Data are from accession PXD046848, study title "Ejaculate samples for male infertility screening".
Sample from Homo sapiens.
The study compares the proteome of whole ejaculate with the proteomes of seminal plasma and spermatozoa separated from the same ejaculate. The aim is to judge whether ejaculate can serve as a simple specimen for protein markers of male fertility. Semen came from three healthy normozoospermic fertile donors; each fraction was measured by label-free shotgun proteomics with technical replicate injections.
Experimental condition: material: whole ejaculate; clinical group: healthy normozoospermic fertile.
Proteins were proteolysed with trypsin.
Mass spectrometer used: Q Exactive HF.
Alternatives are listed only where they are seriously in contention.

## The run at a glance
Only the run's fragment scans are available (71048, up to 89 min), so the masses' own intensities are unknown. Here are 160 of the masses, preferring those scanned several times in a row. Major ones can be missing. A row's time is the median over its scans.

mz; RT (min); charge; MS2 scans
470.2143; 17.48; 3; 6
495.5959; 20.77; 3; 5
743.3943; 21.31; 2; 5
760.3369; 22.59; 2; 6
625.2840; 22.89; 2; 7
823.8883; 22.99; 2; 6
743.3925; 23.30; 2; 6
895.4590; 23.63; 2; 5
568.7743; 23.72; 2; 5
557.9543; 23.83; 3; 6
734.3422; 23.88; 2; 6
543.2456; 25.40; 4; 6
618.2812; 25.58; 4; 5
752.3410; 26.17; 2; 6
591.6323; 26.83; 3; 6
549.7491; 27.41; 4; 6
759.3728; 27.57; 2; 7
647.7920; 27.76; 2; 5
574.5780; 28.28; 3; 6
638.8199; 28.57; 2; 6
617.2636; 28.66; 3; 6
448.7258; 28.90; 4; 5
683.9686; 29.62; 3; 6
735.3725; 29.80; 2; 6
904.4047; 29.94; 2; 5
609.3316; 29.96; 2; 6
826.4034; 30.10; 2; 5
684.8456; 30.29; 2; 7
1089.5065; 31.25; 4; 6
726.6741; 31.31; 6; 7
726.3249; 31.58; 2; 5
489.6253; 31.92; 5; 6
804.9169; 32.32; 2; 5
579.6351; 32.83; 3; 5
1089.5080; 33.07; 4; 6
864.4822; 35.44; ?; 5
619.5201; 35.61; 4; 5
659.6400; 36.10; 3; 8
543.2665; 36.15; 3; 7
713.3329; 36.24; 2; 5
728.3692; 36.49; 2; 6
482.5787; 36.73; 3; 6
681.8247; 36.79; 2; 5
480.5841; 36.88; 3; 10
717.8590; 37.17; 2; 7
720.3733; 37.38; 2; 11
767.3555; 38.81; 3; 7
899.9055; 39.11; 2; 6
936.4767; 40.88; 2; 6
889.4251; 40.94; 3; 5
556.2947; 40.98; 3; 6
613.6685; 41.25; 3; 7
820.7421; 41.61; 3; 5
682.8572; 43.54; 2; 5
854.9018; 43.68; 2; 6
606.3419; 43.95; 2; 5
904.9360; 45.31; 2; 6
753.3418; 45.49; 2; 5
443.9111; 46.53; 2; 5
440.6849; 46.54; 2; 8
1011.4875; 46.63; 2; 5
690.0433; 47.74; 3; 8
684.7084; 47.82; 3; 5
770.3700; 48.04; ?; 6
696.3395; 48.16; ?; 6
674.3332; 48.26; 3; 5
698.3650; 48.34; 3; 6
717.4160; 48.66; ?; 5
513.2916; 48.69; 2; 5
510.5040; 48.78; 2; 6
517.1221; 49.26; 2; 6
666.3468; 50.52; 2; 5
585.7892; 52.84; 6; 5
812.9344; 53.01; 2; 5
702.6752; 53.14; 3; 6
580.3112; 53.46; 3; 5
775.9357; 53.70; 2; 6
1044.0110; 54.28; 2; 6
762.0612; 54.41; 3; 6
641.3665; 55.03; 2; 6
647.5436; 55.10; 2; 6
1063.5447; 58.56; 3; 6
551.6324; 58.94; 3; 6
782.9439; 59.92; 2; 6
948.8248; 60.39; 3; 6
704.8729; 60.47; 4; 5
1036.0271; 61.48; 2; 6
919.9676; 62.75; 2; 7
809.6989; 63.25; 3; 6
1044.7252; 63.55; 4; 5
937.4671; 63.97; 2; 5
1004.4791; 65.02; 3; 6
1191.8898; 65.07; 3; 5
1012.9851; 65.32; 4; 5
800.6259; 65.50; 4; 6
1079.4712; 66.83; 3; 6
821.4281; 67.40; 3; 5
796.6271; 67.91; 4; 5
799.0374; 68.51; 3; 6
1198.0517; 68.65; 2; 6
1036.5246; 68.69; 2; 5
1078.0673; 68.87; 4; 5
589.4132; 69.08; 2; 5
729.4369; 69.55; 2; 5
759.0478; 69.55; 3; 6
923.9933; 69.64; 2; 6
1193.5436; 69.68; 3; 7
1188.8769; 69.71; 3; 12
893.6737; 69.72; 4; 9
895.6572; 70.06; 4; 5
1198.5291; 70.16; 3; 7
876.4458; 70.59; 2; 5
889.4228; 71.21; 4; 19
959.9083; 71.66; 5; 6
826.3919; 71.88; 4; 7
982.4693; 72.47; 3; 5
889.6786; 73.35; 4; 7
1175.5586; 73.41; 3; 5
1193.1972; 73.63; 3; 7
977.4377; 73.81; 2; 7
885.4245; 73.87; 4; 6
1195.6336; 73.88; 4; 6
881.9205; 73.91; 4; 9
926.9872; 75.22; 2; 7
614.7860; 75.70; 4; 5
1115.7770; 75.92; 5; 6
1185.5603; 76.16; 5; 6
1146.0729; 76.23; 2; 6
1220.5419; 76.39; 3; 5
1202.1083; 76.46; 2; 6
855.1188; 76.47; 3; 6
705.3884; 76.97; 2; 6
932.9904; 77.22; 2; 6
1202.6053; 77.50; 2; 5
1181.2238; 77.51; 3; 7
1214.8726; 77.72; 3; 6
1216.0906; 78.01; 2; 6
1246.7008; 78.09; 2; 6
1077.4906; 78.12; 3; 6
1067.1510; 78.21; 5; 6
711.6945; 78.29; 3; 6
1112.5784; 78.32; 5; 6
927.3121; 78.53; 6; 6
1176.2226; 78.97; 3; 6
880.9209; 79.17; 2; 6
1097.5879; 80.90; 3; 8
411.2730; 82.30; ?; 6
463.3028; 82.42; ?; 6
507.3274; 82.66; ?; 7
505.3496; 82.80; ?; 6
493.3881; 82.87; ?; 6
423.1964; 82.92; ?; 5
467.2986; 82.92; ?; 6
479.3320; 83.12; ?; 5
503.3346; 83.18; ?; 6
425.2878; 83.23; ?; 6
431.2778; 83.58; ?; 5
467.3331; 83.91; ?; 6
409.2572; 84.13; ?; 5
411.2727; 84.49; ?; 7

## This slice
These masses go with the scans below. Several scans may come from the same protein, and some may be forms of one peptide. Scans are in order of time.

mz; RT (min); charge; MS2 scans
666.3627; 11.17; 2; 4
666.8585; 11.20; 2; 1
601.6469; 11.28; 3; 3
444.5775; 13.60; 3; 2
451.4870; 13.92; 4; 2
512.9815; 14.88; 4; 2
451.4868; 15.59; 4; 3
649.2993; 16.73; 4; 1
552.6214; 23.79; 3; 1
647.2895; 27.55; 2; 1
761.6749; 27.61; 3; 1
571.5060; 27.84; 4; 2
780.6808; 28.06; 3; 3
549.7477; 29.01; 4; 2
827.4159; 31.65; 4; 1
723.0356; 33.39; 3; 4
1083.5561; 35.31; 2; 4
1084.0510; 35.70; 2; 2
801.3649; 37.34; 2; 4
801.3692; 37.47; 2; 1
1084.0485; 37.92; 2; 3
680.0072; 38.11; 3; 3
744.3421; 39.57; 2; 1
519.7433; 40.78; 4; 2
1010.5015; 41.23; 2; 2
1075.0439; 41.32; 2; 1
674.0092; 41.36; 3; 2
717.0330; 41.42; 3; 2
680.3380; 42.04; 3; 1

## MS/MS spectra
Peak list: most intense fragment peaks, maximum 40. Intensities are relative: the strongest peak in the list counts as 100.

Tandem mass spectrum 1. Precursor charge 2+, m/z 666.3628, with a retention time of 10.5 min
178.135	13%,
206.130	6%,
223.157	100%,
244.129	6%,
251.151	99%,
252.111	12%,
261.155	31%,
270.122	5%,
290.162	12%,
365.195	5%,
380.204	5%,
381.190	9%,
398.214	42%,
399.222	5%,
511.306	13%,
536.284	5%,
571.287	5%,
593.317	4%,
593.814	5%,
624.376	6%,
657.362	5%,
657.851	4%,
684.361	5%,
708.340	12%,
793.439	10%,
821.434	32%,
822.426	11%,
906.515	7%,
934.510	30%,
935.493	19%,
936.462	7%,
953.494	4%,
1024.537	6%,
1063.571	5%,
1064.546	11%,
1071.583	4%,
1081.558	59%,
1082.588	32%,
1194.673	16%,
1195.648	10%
Likeliest peptide: HLGGSQQLLHNK 0.99
Marked peaks:
223.157 → a(2)
251.151 → b(2)
1081.558 → y(10)
398.214 → y(3)
821.434 → b(8)
261.155 → y(2)
934.510 → b(9)
1194.673 → y(11)
511.306 → y(4)
708.340 → b(7)
252.111 → HN internal
290.162 → b(3)-H2O
1064.546 → y(10)-NH3
381.190 → y(3)-NH3
906.515 → a(9)
244.129 → y(2)-NH3
624.376 → y(5)
1024.537 → y(9)
380.204 → y(3)-H2O
1063.571 → y(10)-H2O
365.195 → b(4)
536.284 → b(10)++
657.362 → prec-H2O++
593.814 → b(11)++ isotope
593.317 → b(11)++
657.851 → prec-NH3++
1071.583 → b(10)

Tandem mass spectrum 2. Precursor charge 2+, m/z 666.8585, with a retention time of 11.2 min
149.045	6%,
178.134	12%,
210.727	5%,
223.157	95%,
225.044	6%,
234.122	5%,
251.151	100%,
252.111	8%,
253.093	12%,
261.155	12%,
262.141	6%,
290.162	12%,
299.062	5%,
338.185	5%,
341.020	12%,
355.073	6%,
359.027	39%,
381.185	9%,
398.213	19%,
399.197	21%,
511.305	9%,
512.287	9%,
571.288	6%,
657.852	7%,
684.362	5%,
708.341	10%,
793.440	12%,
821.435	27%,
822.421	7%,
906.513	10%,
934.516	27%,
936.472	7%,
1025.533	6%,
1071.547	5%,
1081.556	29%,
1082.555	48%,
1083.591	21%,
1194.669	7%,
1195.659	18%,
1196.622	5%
Compared with scan 1, the neutral mass is about 0.99 Da heavier. The peaks in common include scan 1's b(2), b(7), b(8) and b(9). Moved by the same mass: scan 1's y(2) to 262.141, y(3) to 399.197, y(4) to 512.287, y(9) to 1025.533, y(10) to 1082.555.
Likeliest peptide: HLGGSQQLLHN(deam)K 0.90
Marked peaks:
251.151 → b(2)
223.157 → a(2)
1082.555 → y(10)
934.516 → b(9)
821.435 → b(8)
399.197 → y(3)
1195.659 → y(11)
793.440 → a(8)
253.093 → HN(deam) internal
290.162 → b(3)-H2O
708.341 → b(7)
512.287 → y(4)
657.852 → prec-H2O++
262.141 → y(2)
1025.533 → y(9)

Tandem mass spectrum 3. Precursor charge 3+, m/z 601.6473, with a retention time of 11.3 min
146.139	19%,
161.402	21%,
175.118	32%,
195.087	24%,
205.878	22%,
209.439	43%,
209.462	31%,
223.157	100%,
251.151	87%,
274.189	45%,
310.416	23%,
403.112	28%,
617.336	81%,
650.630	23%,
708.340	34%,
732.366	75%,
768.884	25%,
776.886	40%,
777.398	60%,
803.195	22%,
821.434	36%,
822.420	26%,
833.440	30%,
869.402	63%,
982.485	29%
Against scan 2, this peptide measures about 470.22 Da heavier. The peaks in common include scan 2's b(2), b(7) and b(8). Moved by the same mass: scan 2's y(2) to 732.366 (y(6) here).
Likeliest peptide: HLGGSQQLLHN(deam)KQEGR 0.85; alternatively something else 0.15
Marked peaks:
223.157 → a(2)
251.151 → b(2)
617.336 → y(5)
732.366 → y(6)
777.398 → b(14)-H2O++
776.886 → y(14)++
821.434 → b(8)
708.340 → b(7)
175.118 → y(1)
833.440 → y(15)++

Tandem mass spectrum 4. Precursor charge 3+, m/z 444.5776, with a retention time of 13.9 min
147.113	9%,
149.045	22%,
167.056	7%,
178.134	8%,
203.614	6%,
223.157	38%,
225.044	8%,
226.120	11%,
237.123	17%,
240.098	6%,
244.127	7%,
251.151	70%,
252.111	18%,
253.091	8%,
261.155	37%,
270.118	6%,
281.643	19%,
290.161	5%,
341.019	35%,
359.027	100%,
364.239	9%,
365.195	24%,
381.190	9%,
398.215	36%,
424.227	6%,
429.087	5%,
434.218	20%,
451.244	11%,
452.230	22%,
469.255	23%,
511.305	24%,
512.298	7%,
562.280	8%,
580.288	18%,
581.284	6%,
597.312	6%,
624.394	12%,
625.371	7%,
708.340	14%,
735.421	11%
Same neutral mass as scan 1, at another charge, but 3 min later. Shared peaks include that scan's b(2), b(4), b(7), y(2), y(3) and y(4).
Likeliest peptide: HLGGSQQLLHNK 0.99
Marked peaks:
251.151 → b(2)
223.157 → a(2)
261.155 → y(2)
398.215 → y(3)
365.195 → b(4)
511.305 → y(4)
452.230 → b(5)
434.218 → b(5)-H2O
281.643 → b(6)-H2O++
252.111 → HN internal
580.288 → b(6)
708.340 → b(7)
624.394 → y(5)
735.421 → y(6)-NH3
381.190 → y(3)-NH3
364.239 → LLH internal
147.113 → y(1)
562.280 → b(6)-H2O
244.127 → y(2)-NH3
290.161 → b(3)-H2O

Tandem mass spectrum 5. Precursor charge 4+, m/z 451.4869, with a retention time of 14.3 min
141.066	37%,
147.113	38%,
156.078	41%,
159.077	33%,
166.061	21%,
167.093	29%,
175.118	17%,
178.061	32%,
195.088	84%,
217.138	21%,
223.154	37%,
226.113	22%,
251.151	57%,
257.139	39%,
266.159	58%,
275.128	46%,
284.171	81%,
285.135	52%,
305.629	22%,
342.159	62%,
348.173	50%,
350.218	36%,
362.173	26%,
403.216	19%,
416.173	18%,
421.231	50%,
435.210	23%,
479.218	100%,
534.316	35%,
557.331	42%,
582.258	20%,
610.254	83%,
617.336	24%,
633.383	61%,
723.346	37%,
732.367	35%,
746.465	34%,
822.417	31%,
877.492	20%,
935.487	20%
Same neutral mass as scan 3, at another charge, but 3 min later. The peaks in common include scan 3's b(2), y(1), y(5) and y(6).
Likeliest peptide: HLGGSQQLLHN(deam)KQEGR 0.75; alternatively something else 0.25
Marked peaks:
251.151 → b(2)
223.154 → a(2)
732.367 → y(6)
617.336 → y(5)
435.210 → y(7)++
175.118 → y(1)

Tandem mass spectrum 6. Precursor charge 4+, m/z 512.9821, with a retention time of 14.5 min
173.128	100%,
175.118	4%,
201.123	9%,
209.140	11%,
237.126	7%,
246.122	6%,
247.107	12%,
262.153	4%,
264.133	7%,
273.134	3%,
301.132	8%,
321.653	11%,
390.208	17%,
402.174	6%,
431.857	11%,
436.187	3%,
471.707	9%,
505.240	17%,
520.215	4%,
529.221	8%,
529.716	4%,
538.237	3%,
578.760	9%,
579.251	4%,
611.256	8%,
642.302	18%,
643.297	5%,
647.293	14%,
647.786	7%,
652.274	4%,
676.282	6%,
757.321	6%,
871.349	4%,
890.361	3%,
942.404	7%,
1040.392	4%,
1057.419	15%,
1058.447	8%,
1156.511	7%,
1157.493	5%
Likeliest peptide: SIQYTYHVDANDHDQSR 0.99
Marked peaks:
173.128 → a(2)
642.302 → y(5)
390.208 → y(3)
505.240 → y(4)
1057.419 → y(9)
647.293 → y(11)++
431.857 → y(11)+++
321.653 → y(5)++
578.760 → y(10)++
201.123 → b(2)
471.707 → y(8)++
529.221 → y(9)++
301.132 → YH internal
1156.511 → y(10)
942.404 → y(8)
757.321 → y(6)
175.118 → y(1)
871.349 → y(7)
520.215 → y(9)-H2O++
262.153 → y(2)
1040.392 → y(9)-NH3
436.187 → y(7)++
273.134 → YH-CO internal

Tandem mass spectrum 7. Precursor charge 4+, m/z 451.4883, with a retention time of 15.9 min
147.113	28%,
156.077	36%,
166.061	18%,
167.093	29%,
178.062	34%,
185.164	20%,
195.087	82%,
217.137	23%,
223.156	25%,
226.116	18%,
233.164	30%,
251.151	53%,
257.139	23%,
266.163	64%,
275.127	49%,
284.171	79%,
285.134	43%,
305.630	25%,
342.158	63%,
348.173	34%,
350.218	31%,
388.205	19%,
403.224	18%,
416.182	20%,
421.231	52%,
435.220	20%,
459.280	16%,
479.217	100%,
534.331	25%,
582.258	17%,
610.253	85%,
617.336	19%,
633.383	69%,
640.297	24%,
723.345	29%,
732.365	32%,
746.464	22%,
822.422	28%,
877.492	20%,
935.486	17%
Likeliest peptide: not identified

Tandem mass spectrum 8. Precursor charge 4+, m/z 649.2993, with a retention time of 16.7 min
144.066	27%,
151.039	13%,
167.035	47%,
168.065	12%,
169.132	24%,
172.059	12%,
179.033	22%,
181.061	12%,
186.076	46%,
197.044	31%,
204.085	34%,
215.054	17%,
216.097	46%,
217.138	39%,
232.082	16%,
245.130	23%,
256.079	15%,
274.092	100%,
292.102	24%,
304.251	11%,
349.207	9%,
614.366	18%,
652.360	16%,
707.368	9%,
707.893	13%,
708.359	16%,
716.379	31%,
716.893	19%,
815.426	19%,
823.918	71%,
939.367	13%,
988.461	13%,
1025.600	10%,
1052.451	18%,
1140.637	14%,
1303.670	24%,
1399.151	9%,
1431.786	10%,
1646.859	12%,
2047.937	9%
Likeliest peptide: SQQYDLNALHKTTK, carrying O-linked sugar of composition HexNAc1Hex1NeuAc2 (+947.323 Da) at an undetermined site 0.90
Marked peaks:
274.092 → NeuAc-H2O oxonium
823.918 → Y0++
186.076 → HexNAc-H2O oxonium
216.097 → b(2)
204.085 → HexNAc oxonium
716.379 → y(12)++
144.066 → HexNAc fragment oxonium
292.102 → NeuAc oxonium
614.366 → y(5)
652.360 → y(11)++
1140.637 → y(10)
168.065 → HexNAc-2H2O oxonium
1646.859 → Y0
1431.786 → y(12)
1025.600 → y(9)
707.368 → y(12)-H2O++
349.207 → y(3)

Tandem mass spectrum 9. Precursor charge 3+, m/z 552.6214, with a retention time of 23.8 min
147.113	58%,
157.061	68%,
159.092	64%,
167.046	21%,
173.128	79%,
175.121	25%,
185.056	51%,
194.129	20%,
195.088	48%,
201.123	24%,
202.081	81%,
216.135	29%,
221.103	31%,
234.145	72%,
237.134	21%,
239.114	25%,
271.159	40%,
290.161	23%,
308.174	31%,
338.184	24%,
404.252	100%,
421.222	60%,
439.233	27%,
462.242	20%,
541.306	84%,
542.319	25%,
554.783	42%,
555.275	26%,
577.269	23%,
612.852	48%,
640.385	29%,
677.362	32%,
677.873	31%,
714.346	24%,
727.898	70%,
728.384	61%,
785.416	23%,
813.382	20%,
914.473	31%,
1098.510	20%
Likeliest peptide: SNTEERLWVHGLSK 0.99
Marked peaks:
404.252 → y(4)
541.306 → y(5)
202.081 → b(2)
173.128 → LS-CO internal
234.145 → y(2)
727.898 → y(12)++
159.092 → immonium W
147.113 → y(1)
185.056 → b(2)-NH3
612.852 → y(10)++
195.088 → HG internal
271.159 → y(5)++
677.362 → y(11)++
308.174 → HGL internal
216.135 → y(2)-H2O
640.385 → y(6)
201.123 → LS internal
237.134 → VH internal
813.382 → b(7)-NH3
1098.510 → b(9)-NH3

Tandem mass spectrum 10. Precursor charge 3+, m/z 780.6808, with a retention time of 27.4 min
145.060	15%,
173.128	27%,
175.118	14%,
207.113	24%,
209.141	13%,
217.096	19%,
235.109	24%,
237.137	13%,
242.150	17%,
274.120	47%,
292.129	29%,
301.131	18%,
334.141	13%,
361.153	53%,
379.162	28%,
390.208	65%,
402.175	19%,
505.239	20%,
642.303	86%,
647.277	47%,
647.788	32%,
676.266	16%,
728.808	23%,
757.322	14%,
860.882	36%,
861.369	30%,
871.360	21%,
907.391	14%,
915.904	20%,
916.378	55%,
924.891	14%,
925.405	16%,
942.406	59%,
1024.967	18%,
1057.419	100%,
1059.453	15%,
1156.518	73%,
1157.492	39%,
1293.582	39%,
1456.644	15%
Against scan 6, this peptide measures about 291.12 Da heavier. Shared peaks include scan 6's y(3), y(4), y(5), y(6), y(7), y(8), y(9) and y(10).
Likeliest peptide: GSFSIQYTYHVDANDHDQSR 0.99
Marked peaks:
1057.419 → y(9)
642.303 → y(5)
1156.518 → y(10)
390.208 → y(3)
942.406 → y(8)
916.378 → y(15)-NH3++
361.153 → b(4)-H2O
647.277 → y(11)++
274.120 → b(3)-H2O
1293.582 → y(11)
860.882 → y(14)++
292.129 → b(3)
379.162 → b(4)
235.109 → SF internal
207.113 → SF-CO internal
728.808 → y(12)++
871.360 → y(7)
505.239 → y(4)
915.904 → y(15)-H2O++
217.096 → SF-H2O internal
402.175 → TYH internal
301.131 → YH internal
1024.967 → y(17)++
242.150 → IQ internal
145.060 → b(2)
1456.644 → y(12)
175.118 → y(1)
757.322 → y(6)
924.891 → y(15)++

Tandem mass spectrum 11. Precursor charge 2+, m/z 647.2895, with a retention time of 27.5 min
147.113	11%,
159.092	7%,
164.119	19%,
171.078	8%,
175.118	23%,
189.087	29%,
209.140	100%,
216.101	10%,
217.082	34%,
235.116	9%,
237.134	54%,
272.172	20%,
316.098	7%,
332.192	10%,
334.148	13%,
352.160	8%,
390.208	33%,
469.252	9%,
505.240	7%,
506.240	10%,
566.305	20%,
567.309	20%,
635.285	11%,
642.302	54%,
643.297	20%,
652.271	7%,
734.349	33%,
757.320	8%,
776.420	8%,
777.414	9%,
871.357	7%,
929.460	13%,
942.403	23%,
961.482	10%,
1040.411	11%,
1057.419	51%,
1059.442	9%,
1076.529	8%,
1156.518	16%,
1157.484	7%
Compared with scan 6, this peptide measures about 755.33 Da lighter. The peaks in common include that scan's y(3), y(4), y(5), y(6), y(7), y(8), y(9) and y(10).
Likeliest peptide: HVDANDHDQSR 0.90
Marked peaks:
209.140 → a(2)
237.134 → b(2)
642.302 → y(5)
1057.419 → y(9)
390.208 → y(3)
175.118 → y(1)
942.403 → y(8)
1156.518 → y(10)
334.148 → b(3)-H2O
1040.411 → y(9)-NH3
757.320 → y(6)
352.160 → b(3)
871.357 → y(7)
505.240 → y(4)
652.271 → b(6)

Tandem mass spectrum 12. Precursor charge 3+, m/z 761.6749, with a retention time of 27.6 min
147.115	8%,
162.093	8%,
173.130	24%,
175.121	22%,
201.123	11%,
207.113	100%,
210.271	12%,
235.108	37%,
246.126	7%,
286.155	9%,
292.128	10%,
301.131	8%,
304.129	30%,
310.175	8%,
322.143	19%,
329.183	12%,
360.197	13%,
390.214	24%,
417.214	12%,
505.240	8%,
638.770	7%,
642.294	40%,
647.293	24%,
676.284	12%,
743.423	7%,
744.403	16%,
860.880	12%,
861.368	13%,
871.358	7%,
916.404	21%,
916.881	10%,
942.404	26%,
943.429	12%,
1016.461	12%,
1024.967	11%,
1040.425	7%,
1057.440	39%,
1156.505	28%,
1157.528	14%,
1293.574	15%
Relative to scan 10, the neutral mass is about 57.02 Da lighter. Shared peaks include scan 10's y(5), y(7), y(8), y(9), y(10), y(11), y(14)++ and y(17)++. Moved by the same mass: that scan's b(3) to 235.108 (b(2) here), b(4) to 322.143 (b(3) here).
Likeliest peptide: SFSIQYTYHVDANDHDQSR 0.99
Marked peaks:
207.113 → a(2)
642.294 → y(5)
1057.440 → y(9)
235.108 → b(2)
304.129 → b(3)-H2O
1156.505 → y(10)
942.404 → y(8)
390.214 → y(3)
647.293 → y(11)++
175.121 → y(1)
916.404 → y(15)-NH3++
322.143 → b(3)
1293.574 → y(11)
1016.461 → y(17)-NH3++
417.214 → b(4)-H2O
860.880 → y(14)++
329.183 → SIQ internal
1024.967 → y(17)++
301.131 → YH internal
505.240 → y(4)
871.358 → y(7)
638.770 → y(11)-NH3++
1040.425 → y(9)-NH3

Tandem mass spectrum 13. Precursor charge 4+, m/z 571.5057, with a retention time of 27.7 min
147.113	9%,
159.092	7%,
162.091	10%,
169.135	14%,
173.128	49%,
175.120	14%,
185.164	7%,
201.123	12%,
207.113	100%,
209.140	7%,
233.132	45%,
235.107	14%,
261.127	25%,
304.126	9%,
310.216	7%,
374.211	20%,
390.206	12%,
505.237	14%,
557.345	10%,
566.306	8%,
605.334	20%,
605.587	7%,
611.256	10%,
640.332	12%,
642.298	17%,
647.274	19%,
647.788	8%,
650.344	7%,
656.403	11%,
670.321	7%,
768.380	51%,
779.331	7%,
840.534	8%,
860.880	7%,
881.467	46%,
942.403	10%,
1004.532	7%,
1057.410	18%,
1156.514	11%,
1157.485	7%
Same neutral mass as scan 12, in a different charge state and at about the same time. Recurring here: scan 12's b(2), y(1), y(3), y(4), y(5), y(8), y(10) and y(14)++.
Likeliest peptide: SFSIQYTYHVDANDHDQSR 0.99
Marked peaks:
207.113 → a(2)
647.274 → y(11)++
1057.410 → y(9)
642.298 → y(5)
235.107 → b(2)
175.120 → y(1)
505.237 → y(4)
390.206 → y(3)
1156.514 → y(10)
942.403 → y(8)
304.126 → b(3)-H2O
779.331 → y(13)++
860.880 → y(14)++

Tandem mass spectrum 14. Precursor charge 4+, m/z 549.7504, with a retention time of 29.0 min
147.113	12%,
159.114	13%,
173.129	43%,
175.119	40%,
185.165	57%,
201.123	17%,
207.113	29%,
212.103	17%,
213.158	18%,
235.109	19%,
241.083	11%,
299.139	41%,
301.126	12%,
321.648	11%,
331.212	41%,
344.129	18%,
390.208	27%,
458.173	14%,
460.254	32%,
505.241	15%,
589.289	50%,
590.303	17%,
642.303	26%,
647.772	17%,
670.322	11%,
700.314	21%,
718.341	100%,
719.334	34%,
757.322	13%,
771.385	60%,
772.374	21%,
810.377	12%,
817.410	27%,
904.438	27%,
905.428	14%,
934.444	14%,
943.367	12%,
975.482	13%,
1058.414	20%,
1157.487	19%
Against scan 13, the neutral mass is about 87.02 Da lighter. The peaks in common include that scan's y(1), y(3), y(4) and y(5).
Likeliest peptide: FSIQYTYHVDANDHDQSR 0.90
Marked peaks:
175.119 → y(1)
207.113 → a(2)
390.208 → y(3)
642.303 → y(5)
235.109 → b(2)
505.241 → y(4)
757.322 → y(6)
321.648 → y(5)++

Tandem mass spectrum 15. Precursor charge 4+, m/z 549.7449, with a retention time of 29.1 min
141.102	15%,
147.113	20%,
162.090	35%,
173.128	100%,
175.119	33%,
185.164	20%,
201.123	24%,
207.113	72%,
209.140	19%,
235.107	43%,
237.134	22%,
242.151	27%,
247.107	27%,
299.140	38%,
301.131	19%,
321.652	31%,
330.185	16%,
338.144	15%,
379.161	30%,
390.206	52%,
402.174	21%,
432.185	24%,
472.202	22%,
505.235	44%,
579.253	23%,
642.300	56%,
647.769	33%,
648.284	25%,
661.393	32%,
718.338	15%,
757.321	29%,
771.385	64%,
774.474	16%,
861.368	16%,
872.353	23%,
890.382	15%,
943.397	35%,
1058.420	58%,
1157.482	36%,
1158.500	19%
Same precursor as scan 14 and at about the same time. Shared peaks include that scan's b(2), y(1), y(3), y(4), y(5), y(5)++ and y(6).
Likeliest peptide: FSIQYTYHVDANDHDQSR 0.90
Marked peaks:
207.113 → a(2)
642.300 → y(5)
390.206 → y(3)
505.235 → y(4)
235.107 → b(2)
175.119 → y(1)
321.652 → y(5)++
379.161 → y(6)++
757.321 → y(6)
402.174 → TYH internal
330.185 → b(3)-H2O

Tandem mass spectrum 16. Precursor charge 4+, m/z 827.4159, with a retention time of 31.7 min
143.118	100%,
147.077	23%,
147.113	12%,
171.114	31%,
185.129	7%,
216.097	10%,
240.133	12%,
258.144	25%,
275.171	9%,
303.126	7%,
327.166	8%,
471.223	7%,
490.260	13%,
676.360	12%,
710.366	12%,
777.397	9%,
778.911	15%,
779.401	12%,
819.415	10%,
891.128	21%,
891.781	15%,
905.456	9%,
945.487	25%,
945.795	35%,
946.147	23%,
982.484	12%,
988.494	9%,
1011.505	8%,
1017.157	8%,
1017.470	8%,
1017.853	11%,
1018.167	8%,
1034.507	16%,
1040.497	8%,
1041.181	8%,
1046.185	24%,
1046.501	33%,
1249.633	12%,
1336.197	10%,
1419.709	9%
Likeliest peptide: GISSQYSNTEERLWVHGLSKEQTSVSGAQK 0.90
Marked peaks:
143.118 → a(2)
171.114 → b(2)
258.144 → b(3)
945.487 → y(25)+++
1046.185 → y(28)+++
891.128 → y(24)+++
1034.507 → y(10)
778.911 → y(15)++
490.260 → y(5)
710.366 → y(14)++
240.133 → b(3)-H2O
147.113 → y(1)
676.360 → y(7)
1249.633 → y(12)
216.097 → SQ internal
1336.197 → y(24)++
275.171 → y(2)
777.397 → y(8)
905.456 → y(9)
1017.470 → y(10)-NH3
1011.505 → b(28)+++
327.166 → b(4)-H2O
1017.157 → y(27)+++

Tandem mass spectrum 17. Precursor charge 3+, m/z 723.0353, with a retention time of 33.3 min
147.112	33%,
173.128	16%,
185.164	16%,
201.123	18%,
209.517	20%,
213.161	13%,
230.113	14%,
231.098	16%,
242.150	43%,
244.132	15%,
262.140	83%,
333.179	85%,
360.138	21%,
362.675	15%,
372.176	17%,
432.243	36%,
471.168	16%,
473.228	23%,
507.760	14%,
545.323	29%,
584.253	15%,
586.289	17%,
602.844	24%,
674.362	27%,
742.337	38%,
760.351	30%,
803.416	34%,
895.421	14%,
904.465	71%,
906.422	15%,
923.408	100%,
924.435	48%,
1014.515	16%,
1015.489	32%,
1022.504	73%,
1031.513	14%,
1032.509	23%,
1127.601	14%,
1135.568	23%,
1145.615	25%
Likeliest peptide: KQGGSQSSYVLQTEELVAN(deam)K 0.99
Marked peaks:
923.408 → b(9)
333.179 → y(3)
262.140 → y(2)
1022.504 → b(10)
904.465 → y(8)
242.150 → LQ internal
742.337 → b(8)-H2O
432.243 → y(4)
803.416 → y(7)
147.112 → y(1)
1015.489 → y(9)-NH3
760.351 → b(8)
545.323 → y(5)
674.362 → y(6)
1145.615 → y(10)
1032.509 → y(9)
1135.568 → b(11)
360.138 → TEE internal
586.289 → b(6)
372.176 → b(8)-NH3++
185.164 → VL-CO internal
231.098 → TE internal
1014.515 → y(9)-H2O
895.421 → a(9)
230.113 → QT internal
1127.601 → y(10)-H2O
507.760 → y(9)-H2O++
213.161 → VL internal

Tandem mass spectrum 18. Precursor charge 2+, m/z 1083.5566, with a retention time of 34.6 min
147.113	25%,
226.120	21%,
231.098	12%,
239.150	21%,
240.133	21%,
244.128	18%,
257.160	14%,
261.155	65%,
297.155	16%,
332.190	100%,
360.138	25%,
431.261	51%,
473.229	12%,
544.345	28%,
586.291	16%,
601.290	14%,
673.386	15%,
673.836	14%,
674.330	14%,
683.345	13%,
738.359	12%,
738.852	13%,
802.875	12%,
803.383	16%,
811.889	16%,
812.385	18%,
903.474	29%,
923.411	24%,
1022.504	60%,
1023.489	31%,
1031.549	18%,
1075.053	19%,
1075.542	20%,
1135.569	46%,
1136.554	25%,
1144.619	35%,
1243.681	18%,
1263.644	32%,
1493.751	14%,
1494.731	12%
Against scan 17, this peptide measures about 0.99 Da lighter. The peaks in common include scan 17's b(6), b(9), b(10), b(11) and y(1). Moved by the same mass: scan 17's y(2) to 261.155, y(3) to 332.190, y(4) to 431.261, y(5) to 544.345, y(6) to 673.386.
Likeliest peptide: KQGGSQSSYVLQTEELVANK 0.99
Marked peaks:
332.190 → y(3)
261.155 → y(2)
1022.504 → b(10)
431.261 → y(4)
1135.569 → b(11)
1144.619 → y(10)
1263.644 → b(12)
903.474 → y(8)
544.345 → y(5)
147.113 → y(1)
360.138 → TEE internal
923.411 → b(9)
240.133 → b(2)-NH3
239.150 → b(2)-H2O
1075.053 → prec-NH3++
244.128 → y(2)-NH3
1031.549 → y(9)
812.385 → b(15)++ isotope
1243.681 → y(11)
811.889 → b(15)++
803.383 → b(15)-NH3++
586.291 → b(6)
297.155 → b(3)-NH3
673.386 → y(6)
674.330 → b(13)-NH3++
1493.751 → b(14)
673.836 → b(13)-H2O++
257.160 → b(2)
738.852 → b(14)-NH3++
802.875 → b(15)-H2O++
231.098 → TE internal
738.359 → b(14)-H2O++

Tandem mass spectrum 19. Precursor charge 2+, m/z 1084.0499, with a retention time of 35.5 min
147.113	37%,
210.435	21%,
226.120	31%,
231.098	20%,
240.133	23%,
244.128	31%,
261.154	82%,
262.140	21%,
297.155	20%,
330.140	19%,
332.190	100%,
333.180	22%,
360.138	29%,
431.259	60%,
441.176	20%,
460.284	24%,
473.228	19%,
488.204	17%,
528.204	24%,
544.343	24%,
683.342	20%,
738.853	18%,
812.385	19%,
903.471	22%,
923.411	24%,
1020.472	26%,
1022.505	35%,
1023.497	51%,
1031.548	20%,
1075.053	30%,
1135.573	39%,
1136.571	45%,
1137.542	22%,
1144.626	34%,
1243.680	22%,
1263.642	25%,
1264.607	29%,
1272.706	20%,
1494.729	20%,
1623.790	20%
Likeliest peptide: KQGGSQSSYVLQTEELVANK as its M+1 isotope 0.85; alternatively something else 0.15
Marked peaks:
332.190 → y(3)
261.154 → y(2)
431.259 → y(4)
1136.571 → b(11) isotope
1135.573 → b(11)
147.113 → y(1)
1022.505 → b(10)
1144.626 → y(10)
244.128 → y(2)-NH3
1075.053 → prec-NH3++
360.138 → TEE internal
1263.642 → b(12)
544.343 → y(5)
923.411 → b(9)
240.133 → b(2)-NH3
903.471 → y(8)
1243.680 → y(11)
297.155 → b(3)-NH3
1031.548 → y(9)
231.098 → TE internal
330.140 → QGGS internal
738.853 → b(14)-NH3++

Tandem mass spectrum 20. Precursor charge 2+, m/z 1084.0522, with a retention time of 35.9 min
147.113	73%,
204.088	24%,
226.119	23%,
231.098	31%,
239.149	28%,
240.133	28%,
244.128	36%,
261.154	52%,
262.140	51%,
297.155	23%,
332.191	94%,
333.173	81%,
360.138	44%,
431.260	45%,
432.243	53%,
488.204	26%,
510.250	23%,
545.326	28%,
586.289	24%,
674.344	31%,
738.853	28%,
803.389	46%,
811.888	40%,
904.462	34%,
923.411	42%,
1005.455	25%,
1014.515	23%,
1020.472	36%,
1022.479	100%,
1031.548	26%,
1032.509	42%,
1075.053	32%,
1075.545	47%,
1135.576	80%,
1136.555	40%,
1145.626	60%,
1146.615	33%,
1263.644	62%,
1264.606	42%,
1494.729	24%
Same neutral mass as scan 17, in a different charge state, but 3 min later. Recurring here: scan 17's y(1), y(2), y(3), y(4), y(5), y(8), y(9) and y(10).
Likeliest peptide: KQGGSQSSYVLQTEELVAN(deam)K 0.80; alternatively something else 0.20
Marked peaks:
1022.479 → b(10)
333.173 → y(3)
1135.576 → b(11)
147.113 → y(1)
1263.644 → b(12)
1145.626 → y(10)
432.243 → y(4)
262.140 → y(2)
1075.545 → prec-NH3++
360.138 → TEE internal
923.411 → b(9)
1032.509 → y(9)
811.888 → b(15)++
244.128 → y(2)-H2O
904.462 → y(8)
1075.053 → prec-H2O++
231.098 → TE internal
674.344 → b(13)-NH3++
240.133 → b(2)-NH3
738.853 → b(14)-NH3++
239.149 → b(2)-H2O
545.326 → y(5)
1005.455 → b(10)-NH3
586.289 → b(6)
297.155 → b(3)-NH3
1014.515 → y(9)-H2O

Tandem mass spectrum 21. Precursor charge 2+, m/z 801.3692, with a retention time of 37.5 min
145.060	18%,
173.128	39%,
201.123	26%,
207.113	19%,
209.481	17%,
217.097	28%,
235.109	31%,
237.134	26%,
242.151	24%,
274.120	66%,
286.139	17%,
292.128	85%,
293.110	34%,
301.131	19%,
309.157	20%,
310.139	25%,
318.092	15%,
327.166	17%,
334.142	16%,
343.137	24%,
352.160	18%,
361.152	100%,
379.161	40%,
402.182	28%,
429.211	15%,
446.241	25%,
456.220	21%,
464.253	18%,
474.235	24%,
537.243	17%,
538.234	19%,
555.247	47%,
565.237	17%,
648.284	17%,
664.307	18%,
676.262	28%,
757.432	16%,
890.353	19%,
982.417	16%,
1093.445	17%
Relative to scan 10, this peptide measures about 738.30 Da lighter. Shared peaks include scan 10's b(2), b(3) and b(4).
Likeliest peptide: GSFSIQYTYHVDAN 0.75; alternatively something else 0.25
Marked peaks:
361.152 → b(4)-H2O
292.128 → b(3)
274.120 → b(3)-H2O
555.247 → y(5)
379.161 → b(4)
173.128 → SI-CO internal
235.109 → SF internal
217.097 → SF-H2O internal
201.123 → SI internal
237.134 → HV internal
242.151 → IQ internal
474.235 → b(5)-H2O
207.113 → SF-CO internal
301.131 → YH internal
538.234 → y(5)-NH3
145.060 → b(2)
352.160 → HVD internal
1093.445 → y(9)-NH3
286.139 → VDA internal
537.243 → y(5)-H2O
565.237 → YTYH internal
982.417 → y(8)

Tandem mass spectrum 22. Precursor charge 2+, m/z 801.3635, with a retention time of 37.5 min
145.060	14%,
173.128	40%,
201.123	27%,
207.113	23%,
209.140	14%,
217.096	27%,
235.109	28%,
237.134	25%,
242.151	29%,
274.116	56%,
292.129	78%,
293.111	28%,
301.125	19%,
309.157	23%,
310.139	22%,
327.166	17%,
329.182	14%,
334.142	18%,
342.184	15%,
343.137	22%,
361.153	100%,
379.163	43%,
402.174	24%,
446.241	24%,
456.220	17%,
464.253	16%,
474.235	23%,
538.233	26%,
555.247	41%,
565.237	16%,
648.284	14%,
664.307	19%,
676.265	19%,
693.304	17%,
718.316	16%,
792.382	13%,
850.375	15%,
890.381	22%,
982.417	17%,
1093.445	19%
Compared with scan 10, the neutral mass is about 738.31 Da lighter. The peaks in common include that scan's b(2), b(3) and b(4).
Likeliest peptide: GSFSIQYTYHVDAN 0.90
Marked peaks:
361.153 → b(4)-H2O
292.129 → b(3)
274.116 → b(3)-H2O
379.163 → b(4)
555.247 → y(5)
173.128 → SI-CO internal
242.151 → IQ internal
235.109 → SF internal
217.096 → SF-H2O internal
201.123 → SI internal
538.233 → y(5)-NH3
237.134 → HV internal
402.174 → TYH internal
474.235 → b(5)-H2O
207.113 → SF-CO internal
1093.445 → y(9)-NH3
982.417 → y(8)
718.316 → y(6)
565.237 → YTYH internal
145.060 → b(2)
209.140 → HV-CO internal
329.182 → SIQ internal

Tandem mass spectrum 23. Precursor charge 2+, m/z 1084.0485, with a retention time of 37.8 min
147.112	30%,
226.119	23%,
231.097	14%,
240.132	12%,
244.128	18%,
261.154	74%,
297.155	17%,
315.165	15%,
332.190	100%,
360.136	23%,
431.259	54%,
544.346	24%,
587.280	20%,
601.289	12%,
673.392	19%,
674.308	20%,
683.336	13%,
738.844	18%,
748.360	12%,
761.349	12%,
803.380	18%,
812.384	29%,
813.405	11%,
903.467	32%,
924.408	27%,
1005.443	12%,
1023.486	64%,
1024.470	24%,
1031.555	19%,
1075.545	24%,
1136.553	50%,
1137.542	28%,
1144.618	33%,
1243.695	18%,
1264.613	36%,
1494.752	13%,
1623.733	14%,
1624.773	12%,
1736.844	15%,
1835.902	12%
Relative to scan 18, this peptide measures about 0.98 Da heavier. Shared peaks include scan 18's y(3), y(4), y(5), y(6), y(8), y(9), y(10) and y(11). Moved by the same mass: that scan's b(6) to 587.280, b(9) to 924.408, b(10) to 1023.486, b(11) to 1136.553, b(12) to 1264.613.
Likeliest peptide: KQGGSQ(deam)SSYVLQTEELVANK 0.85; alternatively KQ(deam)GGSQSSYVLQTEELVANK 0.10
Marked peaks (first sequence):
332.190 → y(3)
261.154 → y(2)
1023.486 → b(10)
431.259 → y(4)
1136.553 → b(11)
1264.613 → b(12)
1144.618 → y(10)
903.467 → y(8)
147.112 → y(1)
812.384 → b(15)++
924.408 → b(9)
544.346 → y(5)
1075.545 → prec-NH3++
674.308 → b(7)
587.280 → b(6)
673.392 → y(6)
1031.555 → y(9)
244.128 → y(2)-NH3
738.844 → b(14)-H2O++
1243.695 → y(11)
803.380 → b(15)-H2O++
297.155 → b(3)-NH3
1736.844 → b(16)
315.165 → y(3)-NH3
1623.733 → b(15)
231.097 → TE internal
683.336 → b(13)++
761.349 → b(8)
1835.902 → b(17)
240.132 → b(2)-NH3

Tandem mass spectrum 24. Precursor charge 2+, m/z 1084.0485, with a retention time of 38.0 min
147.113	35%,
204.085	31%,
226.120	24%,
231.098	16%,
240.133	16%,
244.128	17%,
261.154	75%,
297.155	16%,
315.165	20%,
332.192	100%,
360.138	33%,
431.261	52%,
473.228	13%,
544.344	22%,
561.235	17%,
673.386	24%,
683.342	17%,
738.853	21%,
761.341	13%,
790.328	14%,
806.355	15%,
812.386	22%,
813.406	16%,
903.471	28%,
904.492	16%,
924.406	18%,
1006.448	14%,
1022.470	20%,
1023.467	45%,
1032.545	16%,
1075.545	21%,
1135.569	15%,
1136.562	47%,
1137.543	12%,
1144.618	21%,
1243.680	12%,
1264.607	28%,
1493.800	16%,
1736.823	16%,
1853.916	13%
The same precursor as scan 23 and at about the same time. Shared peaks include scan 23's y(2), y(3), y(4), y(5), y(6), y(8), y(10) and y(11).
Likeliest peptide: KQGGSQ(deam)SSYVLQTEELVANK 0.85; alternatively KQ(deam)GGSQSSYVLQTEELVANK 0.10
Marked peaks (first sequence):
332.192 → y(3)
261.154 → y(2)
431.261 → y(4)
1136.562 → b(11)
1023.467 → b(10)
147.113 → y(1)
360.138 → TEE internal
903.471 → y(8)
1264.607 → b(12)
673.386 → y(6)
812.386 → b(15)++
544.344 → y(5)
1075.545 → prec-NH3++
1144.618 → y(10)
738.853 → b(14)-H2O++
315.165 → y(3)-NH3
924.406 → b(9)
683.342 → b(13)++
244.128 → y(2)-NH3
231.098 → TE internal
1493.800 → y(13)
240.133 → b(2)-NH3
297.155 → b(3)-NH3
1736.823 → b(16)
1006.448 → b(10)-NH3
1853.916 → y(17)
761.341 → b(8)
1243.680 → y(11)

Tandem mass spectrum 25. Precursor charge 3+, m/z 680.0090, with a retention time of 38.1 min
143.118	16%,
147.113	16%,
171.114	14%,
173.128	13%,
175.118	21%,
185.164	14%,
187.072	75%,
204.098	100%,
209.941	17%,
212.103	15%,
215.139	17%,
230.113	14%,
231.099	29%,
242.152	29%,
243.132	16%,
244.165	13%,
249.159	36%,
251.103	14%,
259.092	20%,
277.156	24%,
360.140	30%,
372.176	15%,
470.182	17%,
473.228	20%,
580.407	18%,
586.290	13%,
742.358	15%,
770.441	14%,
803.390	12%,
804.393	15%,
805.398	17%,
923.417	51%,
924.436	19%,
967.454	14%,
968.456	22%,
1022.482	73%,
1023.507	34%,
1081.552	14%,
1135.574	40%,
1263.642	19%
Relative to scan 18, this peptide measures about 128.09 Da lighter. Shared peaks include that scan's b(6), b(9), b(10), b(11) and b(12). Moved by the same mass: scan 18's y(3) to 204.098 (y(2) here).
Likeliest peptide: KQGGSQSSYVLQTEELVAN 0.90
Marked peaks:
204.098 → y(2)
187.072 → y(2)-NH3
1022.482 → b(10)
923.417 → b(9)
1135.574 → b(11)
360.140 → TEE internal
231.099 → TE internal
242.152 → LQ internal
259.092 → EE internal
1263.642 → b(12)
215.139 → EL-CO internal
143.118 → VA-CO internal
243.132 → EL internal
212.103 → QT-H2O internal
742.358 → b(8)-H2O
372.176 → b(8)-NH3++
171.114 → VA internal
251.103 → SY internal
230.113 → QT internal
586.290 → b(6)

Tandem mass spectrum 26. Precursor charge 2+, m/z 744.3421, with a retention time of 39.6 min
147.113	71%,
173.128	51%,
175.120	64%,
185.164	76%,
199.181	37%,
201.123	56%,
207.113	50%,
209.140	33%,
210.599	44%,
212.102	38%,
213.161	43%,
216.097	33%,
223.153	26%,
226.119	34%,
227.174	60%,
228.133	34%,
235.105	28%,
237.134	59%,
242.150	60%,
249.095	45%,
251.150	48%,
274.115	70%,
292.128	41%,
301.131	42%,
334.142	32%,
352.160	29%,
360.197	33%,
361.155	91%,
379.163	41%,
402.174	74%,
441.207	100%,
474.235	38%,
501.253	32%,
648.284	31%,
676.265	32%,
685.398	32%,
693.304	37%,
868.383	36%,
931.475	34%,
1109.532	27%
Against scan 22, this peptide measures about 114.04 Da lighter. Shared peaks include scan 22's b(3) and b(4). Moved by the same mass: that scan's y(5) to 441.207 (y(4) here), y(8) to 868.383 (y(7) here).
Likeliest peptide: GSFSIQYTYHVDA 0.80; alternatively something else 0.20
Marked peaks:
441.207 → y(4)
361.155 → b(4)-H2O
402.174 → TYH internal
274.115 → b(3)-H2O
379.163 → b(4)
292.128 → b(3)
474.235 → b(5)-H2O
868.383 → y(7)
352.160 → HVD internal
1109.532 → y(9)

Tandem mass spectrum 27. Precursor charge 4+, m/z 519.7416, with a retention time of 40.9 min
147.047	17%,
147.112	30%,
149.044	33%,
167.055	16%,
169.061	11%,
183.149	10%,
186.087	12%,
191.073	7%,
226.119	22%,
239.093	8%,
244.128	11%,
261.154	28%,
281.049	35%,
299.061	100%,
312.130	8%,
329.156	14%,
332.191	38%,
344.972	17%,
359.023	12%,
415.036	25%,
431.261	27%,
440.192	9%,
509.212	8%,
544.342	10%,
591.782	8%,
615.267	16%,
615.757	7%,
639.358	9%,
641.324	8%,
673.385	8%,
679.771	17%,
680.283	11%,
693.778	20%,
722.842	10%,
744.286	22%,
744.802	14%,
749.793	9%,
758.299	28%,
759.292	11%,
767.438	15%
Against scan 18, the neutral mass is about 90.16 Da lighter. Recurring here: that scan's y(1), y(2), y(3), y(4), y(5) and y(6).
Likeliest peptide: QGGSQSSYVLQTEELVANK + a calcium ion in place of two protons (+37.947 Da) (site open) 0.90
Marked peaks:
332.191 → y(3)
147.112 → y(1)
261.154 → y(2)
431.261 → y(4)
186.087 → b(2)
169.061 → b(2)-NH3
244.128 → y(2)-NH3
722.842 → y(12)++
544.342 → y(5)
440.192 → b(5)-H2O
312.130 → b(4)-H2O
591.782 → y(10)++
673.385 → y(6)
641.324 → y(11)++

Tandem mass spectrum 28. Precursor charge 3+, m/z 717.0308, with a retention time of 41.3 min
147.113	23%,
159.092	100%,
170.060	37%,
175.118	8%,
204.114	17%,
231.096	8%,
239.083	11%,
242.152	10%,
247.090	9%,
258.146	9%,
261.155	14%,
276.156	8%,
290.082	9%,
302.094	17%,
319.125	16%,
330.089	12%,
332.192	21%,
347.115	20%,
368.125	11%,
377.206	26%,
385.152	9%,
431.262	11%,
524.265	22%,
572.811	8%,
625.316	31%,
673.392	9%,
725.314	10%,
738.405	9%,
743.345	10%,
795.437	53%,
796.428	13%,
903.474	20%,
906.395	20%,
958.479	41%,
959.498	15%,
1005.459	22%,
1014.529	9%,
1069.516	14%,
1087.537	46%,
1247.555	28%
Likeliest peptide: KQGGSQ(-nh3)SSYVLQTEELVANK 0.20; alternatively KQ(-nh3)GGSQSSYVLQTEELVANK 0.20; alternatively something else 0.60
Marked peaks (first sequence):
147.113 → y(1)
1005.459 → b(10)
332.192 → y(3)
906.395 → b(9)
903.474 → y(8)
261.155 → y(2)
431.262 → y(4)
725.314 → b(8)-H2O
673.392 → y(6)
572.811 → y(10)++

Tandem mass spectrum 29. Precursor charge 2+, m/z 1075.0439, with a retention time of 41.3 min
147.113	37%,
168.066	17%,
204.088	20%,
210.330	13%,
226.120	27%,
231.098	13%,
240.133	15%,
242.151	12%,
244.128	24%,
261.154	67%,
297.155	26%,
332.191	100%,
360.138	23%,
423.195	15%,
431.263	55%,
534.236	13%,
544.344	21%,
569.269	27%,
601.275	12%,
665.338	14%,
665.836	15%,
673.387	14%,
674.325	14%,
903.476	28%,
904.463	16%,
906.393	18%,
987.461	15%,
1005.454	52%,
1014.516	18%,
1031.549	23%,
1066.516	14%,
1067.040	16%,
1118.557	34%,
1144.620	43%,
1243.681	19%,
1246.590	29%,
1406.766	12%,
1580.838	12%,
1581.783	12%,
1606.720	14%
Relative to scan 18, this peptide measures about 17.03 Da lighter. The peaks in common include scan 18's y(3), y(4), y(5), y(6), y(8), y(9), y(10) and y(11). Moved by the same mass: that scan's b(2) to 240.133, b(6) to 569.269, b(9) to 906.393, b(11) to 1118.557.
Likeliest peptide: KQ(-nh3)GGSQSSYVLQTEELVANK 0.50; alternatively KQGGSQ(-nh3)SSYVLQTEELVANK 0.20; alternatively something else 0.30
Marked peaks (first sequence):
332.191 → y(3)
261.154 → y(2)
431.263 → y(4)
1005.454 → b(10)
1144.620 → y(10)
147.113 → y(1)
1118.557 → b(11)
1246.590 → b(12)
903.476 → y(8)
569.269 → b(6)
297.155 → b(3)
244.128 → y(2)-NH3
1031.549 → y(9)
360.138 → TEE internal
544.344 → y(5)
1243.681 → y(11)
906.393 → b(9)
1014.516 → y(9)-NH3
240.133 → b(2)
423.195 → b(5)-H2O
665.836 → b(13)-H2O++ isotope
987.461 → b(10)-H2O
674.325 → b(13)++
665.338 → b(13)-H2O++
1066.516 → prec-NH3++
673.387 → y(6)
231.098 → TE internal
1406.766 → y(12)
1580.838 → y(14)
242.151 → LQ internal

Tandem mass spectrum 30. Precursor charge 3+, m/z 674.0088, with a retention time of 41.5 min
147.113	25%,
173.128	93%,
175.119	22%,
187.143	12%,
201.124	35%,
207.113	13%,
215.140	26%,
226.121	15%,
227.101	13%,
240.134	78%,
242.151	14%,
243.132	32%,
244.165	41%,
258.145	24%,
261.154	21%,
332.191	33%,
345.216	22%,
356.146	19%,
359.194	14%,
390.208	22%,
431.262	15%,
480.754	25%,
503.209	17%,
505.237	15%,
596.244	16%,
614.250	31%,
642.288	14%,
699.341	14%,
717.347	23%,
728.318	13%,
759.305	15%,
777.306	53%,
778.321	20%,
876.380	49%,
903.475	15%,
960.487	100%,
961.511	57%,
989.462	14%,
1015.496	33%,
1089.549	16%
Likeliest peptide: QGGSQS(-h2o)SYVLQTEELVANK 0.30; alternatively QGGSQSS(-h2o)YVLQTEELVANK 0.30; alternatively QGGS(-h2o)QSSYVLQTEELVANK 0.30; alternatively something else 0.10
Marked peaks (first sequence):
777.306 → b(8)
876.380 → b(9)
332.191 → y(3)
614.250 → b(7)
147.113 → y(1)
261.154 → y(2)
596.244 → b(7)-H2O
759.305 → b(8)-H2O
903.475 → y(8)
431.262 → y(4)
989.462 → b(10)

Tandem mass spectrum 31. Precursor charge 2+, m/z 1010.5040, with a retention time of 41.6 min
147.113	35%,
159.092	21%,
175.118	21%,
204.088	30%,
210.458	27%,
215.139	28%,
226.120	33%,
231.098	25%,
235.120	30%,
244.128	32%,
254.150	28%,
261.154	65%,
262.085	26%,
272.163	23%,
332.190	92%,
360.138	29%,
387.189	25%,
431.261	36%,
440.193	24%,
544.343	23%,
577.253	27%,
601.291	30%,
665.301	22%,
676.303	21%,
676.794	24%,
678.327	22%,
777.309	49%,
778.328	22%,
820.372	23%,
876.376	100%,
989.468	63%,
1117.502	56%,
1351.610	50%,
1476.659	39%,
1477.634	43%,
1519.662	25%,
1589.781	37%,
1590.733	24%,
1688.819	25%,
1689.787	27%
Likeliest peptide: QGGSQSSYVLQT(-h2o)EELVANK 0.35; alternatively QGGSQSSYVLQTE(-h2o)ELVANK 0.25; alternatively QGGSQSSYVLQTEE(-h2o)LVANK 0.20; alternatively something else 0.20
Marked peaks (first sequence):
876.376 → b(9)-H2O
332.190 → y(3)
261.154 → y(2)
989.468 → b(10)-H2O
777.309 → b(8)-H2O
1476.659 → b(14)
431.261 → y(4)
147.113 → y(1)
244.128 → y(2)-NH3
1688.819 → b(16)
440.193 → b(5)-H2O
544.343 → y(5)

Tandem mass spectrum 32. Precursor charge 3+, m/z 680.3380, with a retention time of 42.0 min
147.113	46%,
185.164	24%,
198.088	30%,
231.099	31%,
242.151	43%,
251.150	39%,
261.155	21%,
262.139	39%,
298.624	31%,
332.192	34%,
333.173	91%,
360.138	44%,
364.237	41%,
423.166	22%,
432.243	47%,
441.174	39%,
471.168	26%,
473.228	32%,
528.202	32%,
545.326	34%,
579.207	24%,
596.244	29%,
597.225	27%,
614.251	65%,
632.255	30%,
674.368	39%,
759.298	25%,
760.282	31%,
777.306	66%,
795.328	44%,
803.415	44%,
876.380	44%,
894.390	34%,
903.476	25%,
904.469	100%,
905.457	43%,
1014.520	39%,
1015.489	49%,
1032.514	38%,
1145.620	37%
Relative to scan 17, the neutral mass is about 128.09 Da lighter. The peaks in common include scan 17's y(3), y(4), y(5), y(6), y(7), y(8), y(9) and y(10). Shifted by that mass: scan 17's b(8) to 632.255 (b(7) here), b(9) to 795.328 (b(8) here).
Likeliest peptide: QGGSQSSYVLQTEELVAN(deam)K 0.98
Marked peaks:
904.469 → y(8)
333.173 → y(3)
777.306 → b(8)-H2O
614.251 → b(7)-H2O
1015.489 → y(9)-NH3
432.243 → y(4)
147.113 → y(1)
876.380 → b(9)-H2O
803.415 → y(7)
360.138 → TEE internal
795.328 → b(8)
242.151 → LQ internal
262.139 → y(2)
674.368 → y(6)
1014.520 → y(9)-H2O
441.174 → b(5)-NH3
1032.514 → y(9)
1145.620 → y(10)
894.390 → b(9)
545.326 → y(5)
528.202 → b(6)-NH3
231.099 → TE internal
632.255 → b(7)

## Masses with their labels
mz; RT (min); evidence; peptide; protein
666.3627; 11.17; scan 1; HLGGSQQLLHNK; SEMG1
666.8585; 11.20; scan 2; HLGGSQQLLHN(deam)K; SEMG1
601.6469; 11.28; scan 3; HLGGSQQLLHN(deam)KQEGR; SEMG1
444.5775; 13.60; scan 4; HLGGSQQLLHNK; SEMG1
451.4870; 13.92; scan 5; HLGGSQQLLHN(deam)KQEGR (uncertain); SEMG1, if the peptide is right
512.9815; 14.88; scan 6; SIQYTYHVDANDHDQSR; SEMG1
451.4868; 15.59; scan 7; unknown; -
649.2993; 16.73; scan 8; SQQYDLNALHKTTK with O-linked sugar of composition HexNAc1Hex1NeuAc2 (+947.323 Da) (unlocalised); SEMG1
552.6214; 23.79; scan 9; SNTEERLWVHGLSK; SEMG1
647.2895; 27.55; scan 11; HVDANDHDQSR; SEMG1
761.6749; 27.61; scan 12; SFSIQYTYHVDANDHDQSR; SEMG1
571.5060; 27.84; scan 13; SFSIQYTYHVDANDHDQSR; SEMG1
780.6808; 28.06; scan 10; GSFSIQYTYHVDANDHDQSR; SEMG1
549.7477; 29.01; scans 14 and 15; FSIQYTYHVDANDHDQSR; SEMG1
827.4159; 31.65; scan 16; GISSQYSNTEERLWVHGLSKEQTSVSGAQK; SEMG1
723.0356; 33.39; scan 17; KQGGSQSSYVLQTEELVAN(deam)K; SEMG1
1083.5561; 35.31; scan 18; KQGGSQSSYVLQTEELVANK; SEMG1
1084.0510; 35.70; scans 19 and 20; KQGGSQSSYVLQTEELVANK as its M+1 isotope; SEMG1
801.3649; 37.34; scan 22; GSFSIQYTYHVDAN; SEMG1
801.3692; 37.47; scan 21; GSFSIQYTYHVDAN (uncertain); SEMG1, if the peptide is right
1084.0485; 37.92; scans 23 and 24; KQGGSQ(deam)SSYVLQTEELVANK (site uncertain); SEMG1
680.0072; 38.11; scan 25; KQGGSQSSYVLQTEELVAN; SEMG1
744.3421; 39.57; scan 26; GSFSIQYTYHVDA (uncertain); SEMG1, if the peptide is right
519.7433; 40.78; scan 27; QGGSQSSYVLQTEELVANK with a calcium ion in place of two protons (+37.947 Da) (unlocalised); SEMG1
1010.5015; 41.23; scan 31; QGGSQSSYVLQT(-h2o)EELVANK (site uncertain); SEMG1
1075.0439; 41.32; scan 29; KQ(-nh3)GGSQSSYVLQTEELVANK (uncertain); SEMG1, if the peptide is right
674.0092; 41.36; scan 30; QGGSQS(-h2o)SYVLQTEELVANK (site uncertain); SEMG1
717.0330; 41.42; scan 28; KQGGSQ(-nh3)SSYVLQTEELVANK (only a guess); SEMG1, if the peptide is right
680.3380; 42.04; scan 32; QGGSQSSYVLQTEELVAN(deam)K; SEMG1

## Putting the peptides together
- Scans 1, 2, 3, 4, 6, 8, 9, 10, 11, 12, 13, 14, 15, 16, 17, 18, 19, 22, 23, 24, 25, 27, 30, 31 and 32: 14 peptides of Semenogelin-1 (SEMG1, P04279). These scans cover residues 61-80, 82-95, 99-114, 154-183 and 186-205 of its 462 residues. Scans 5, 20, 21, 26, 28 and 29 may belong here too.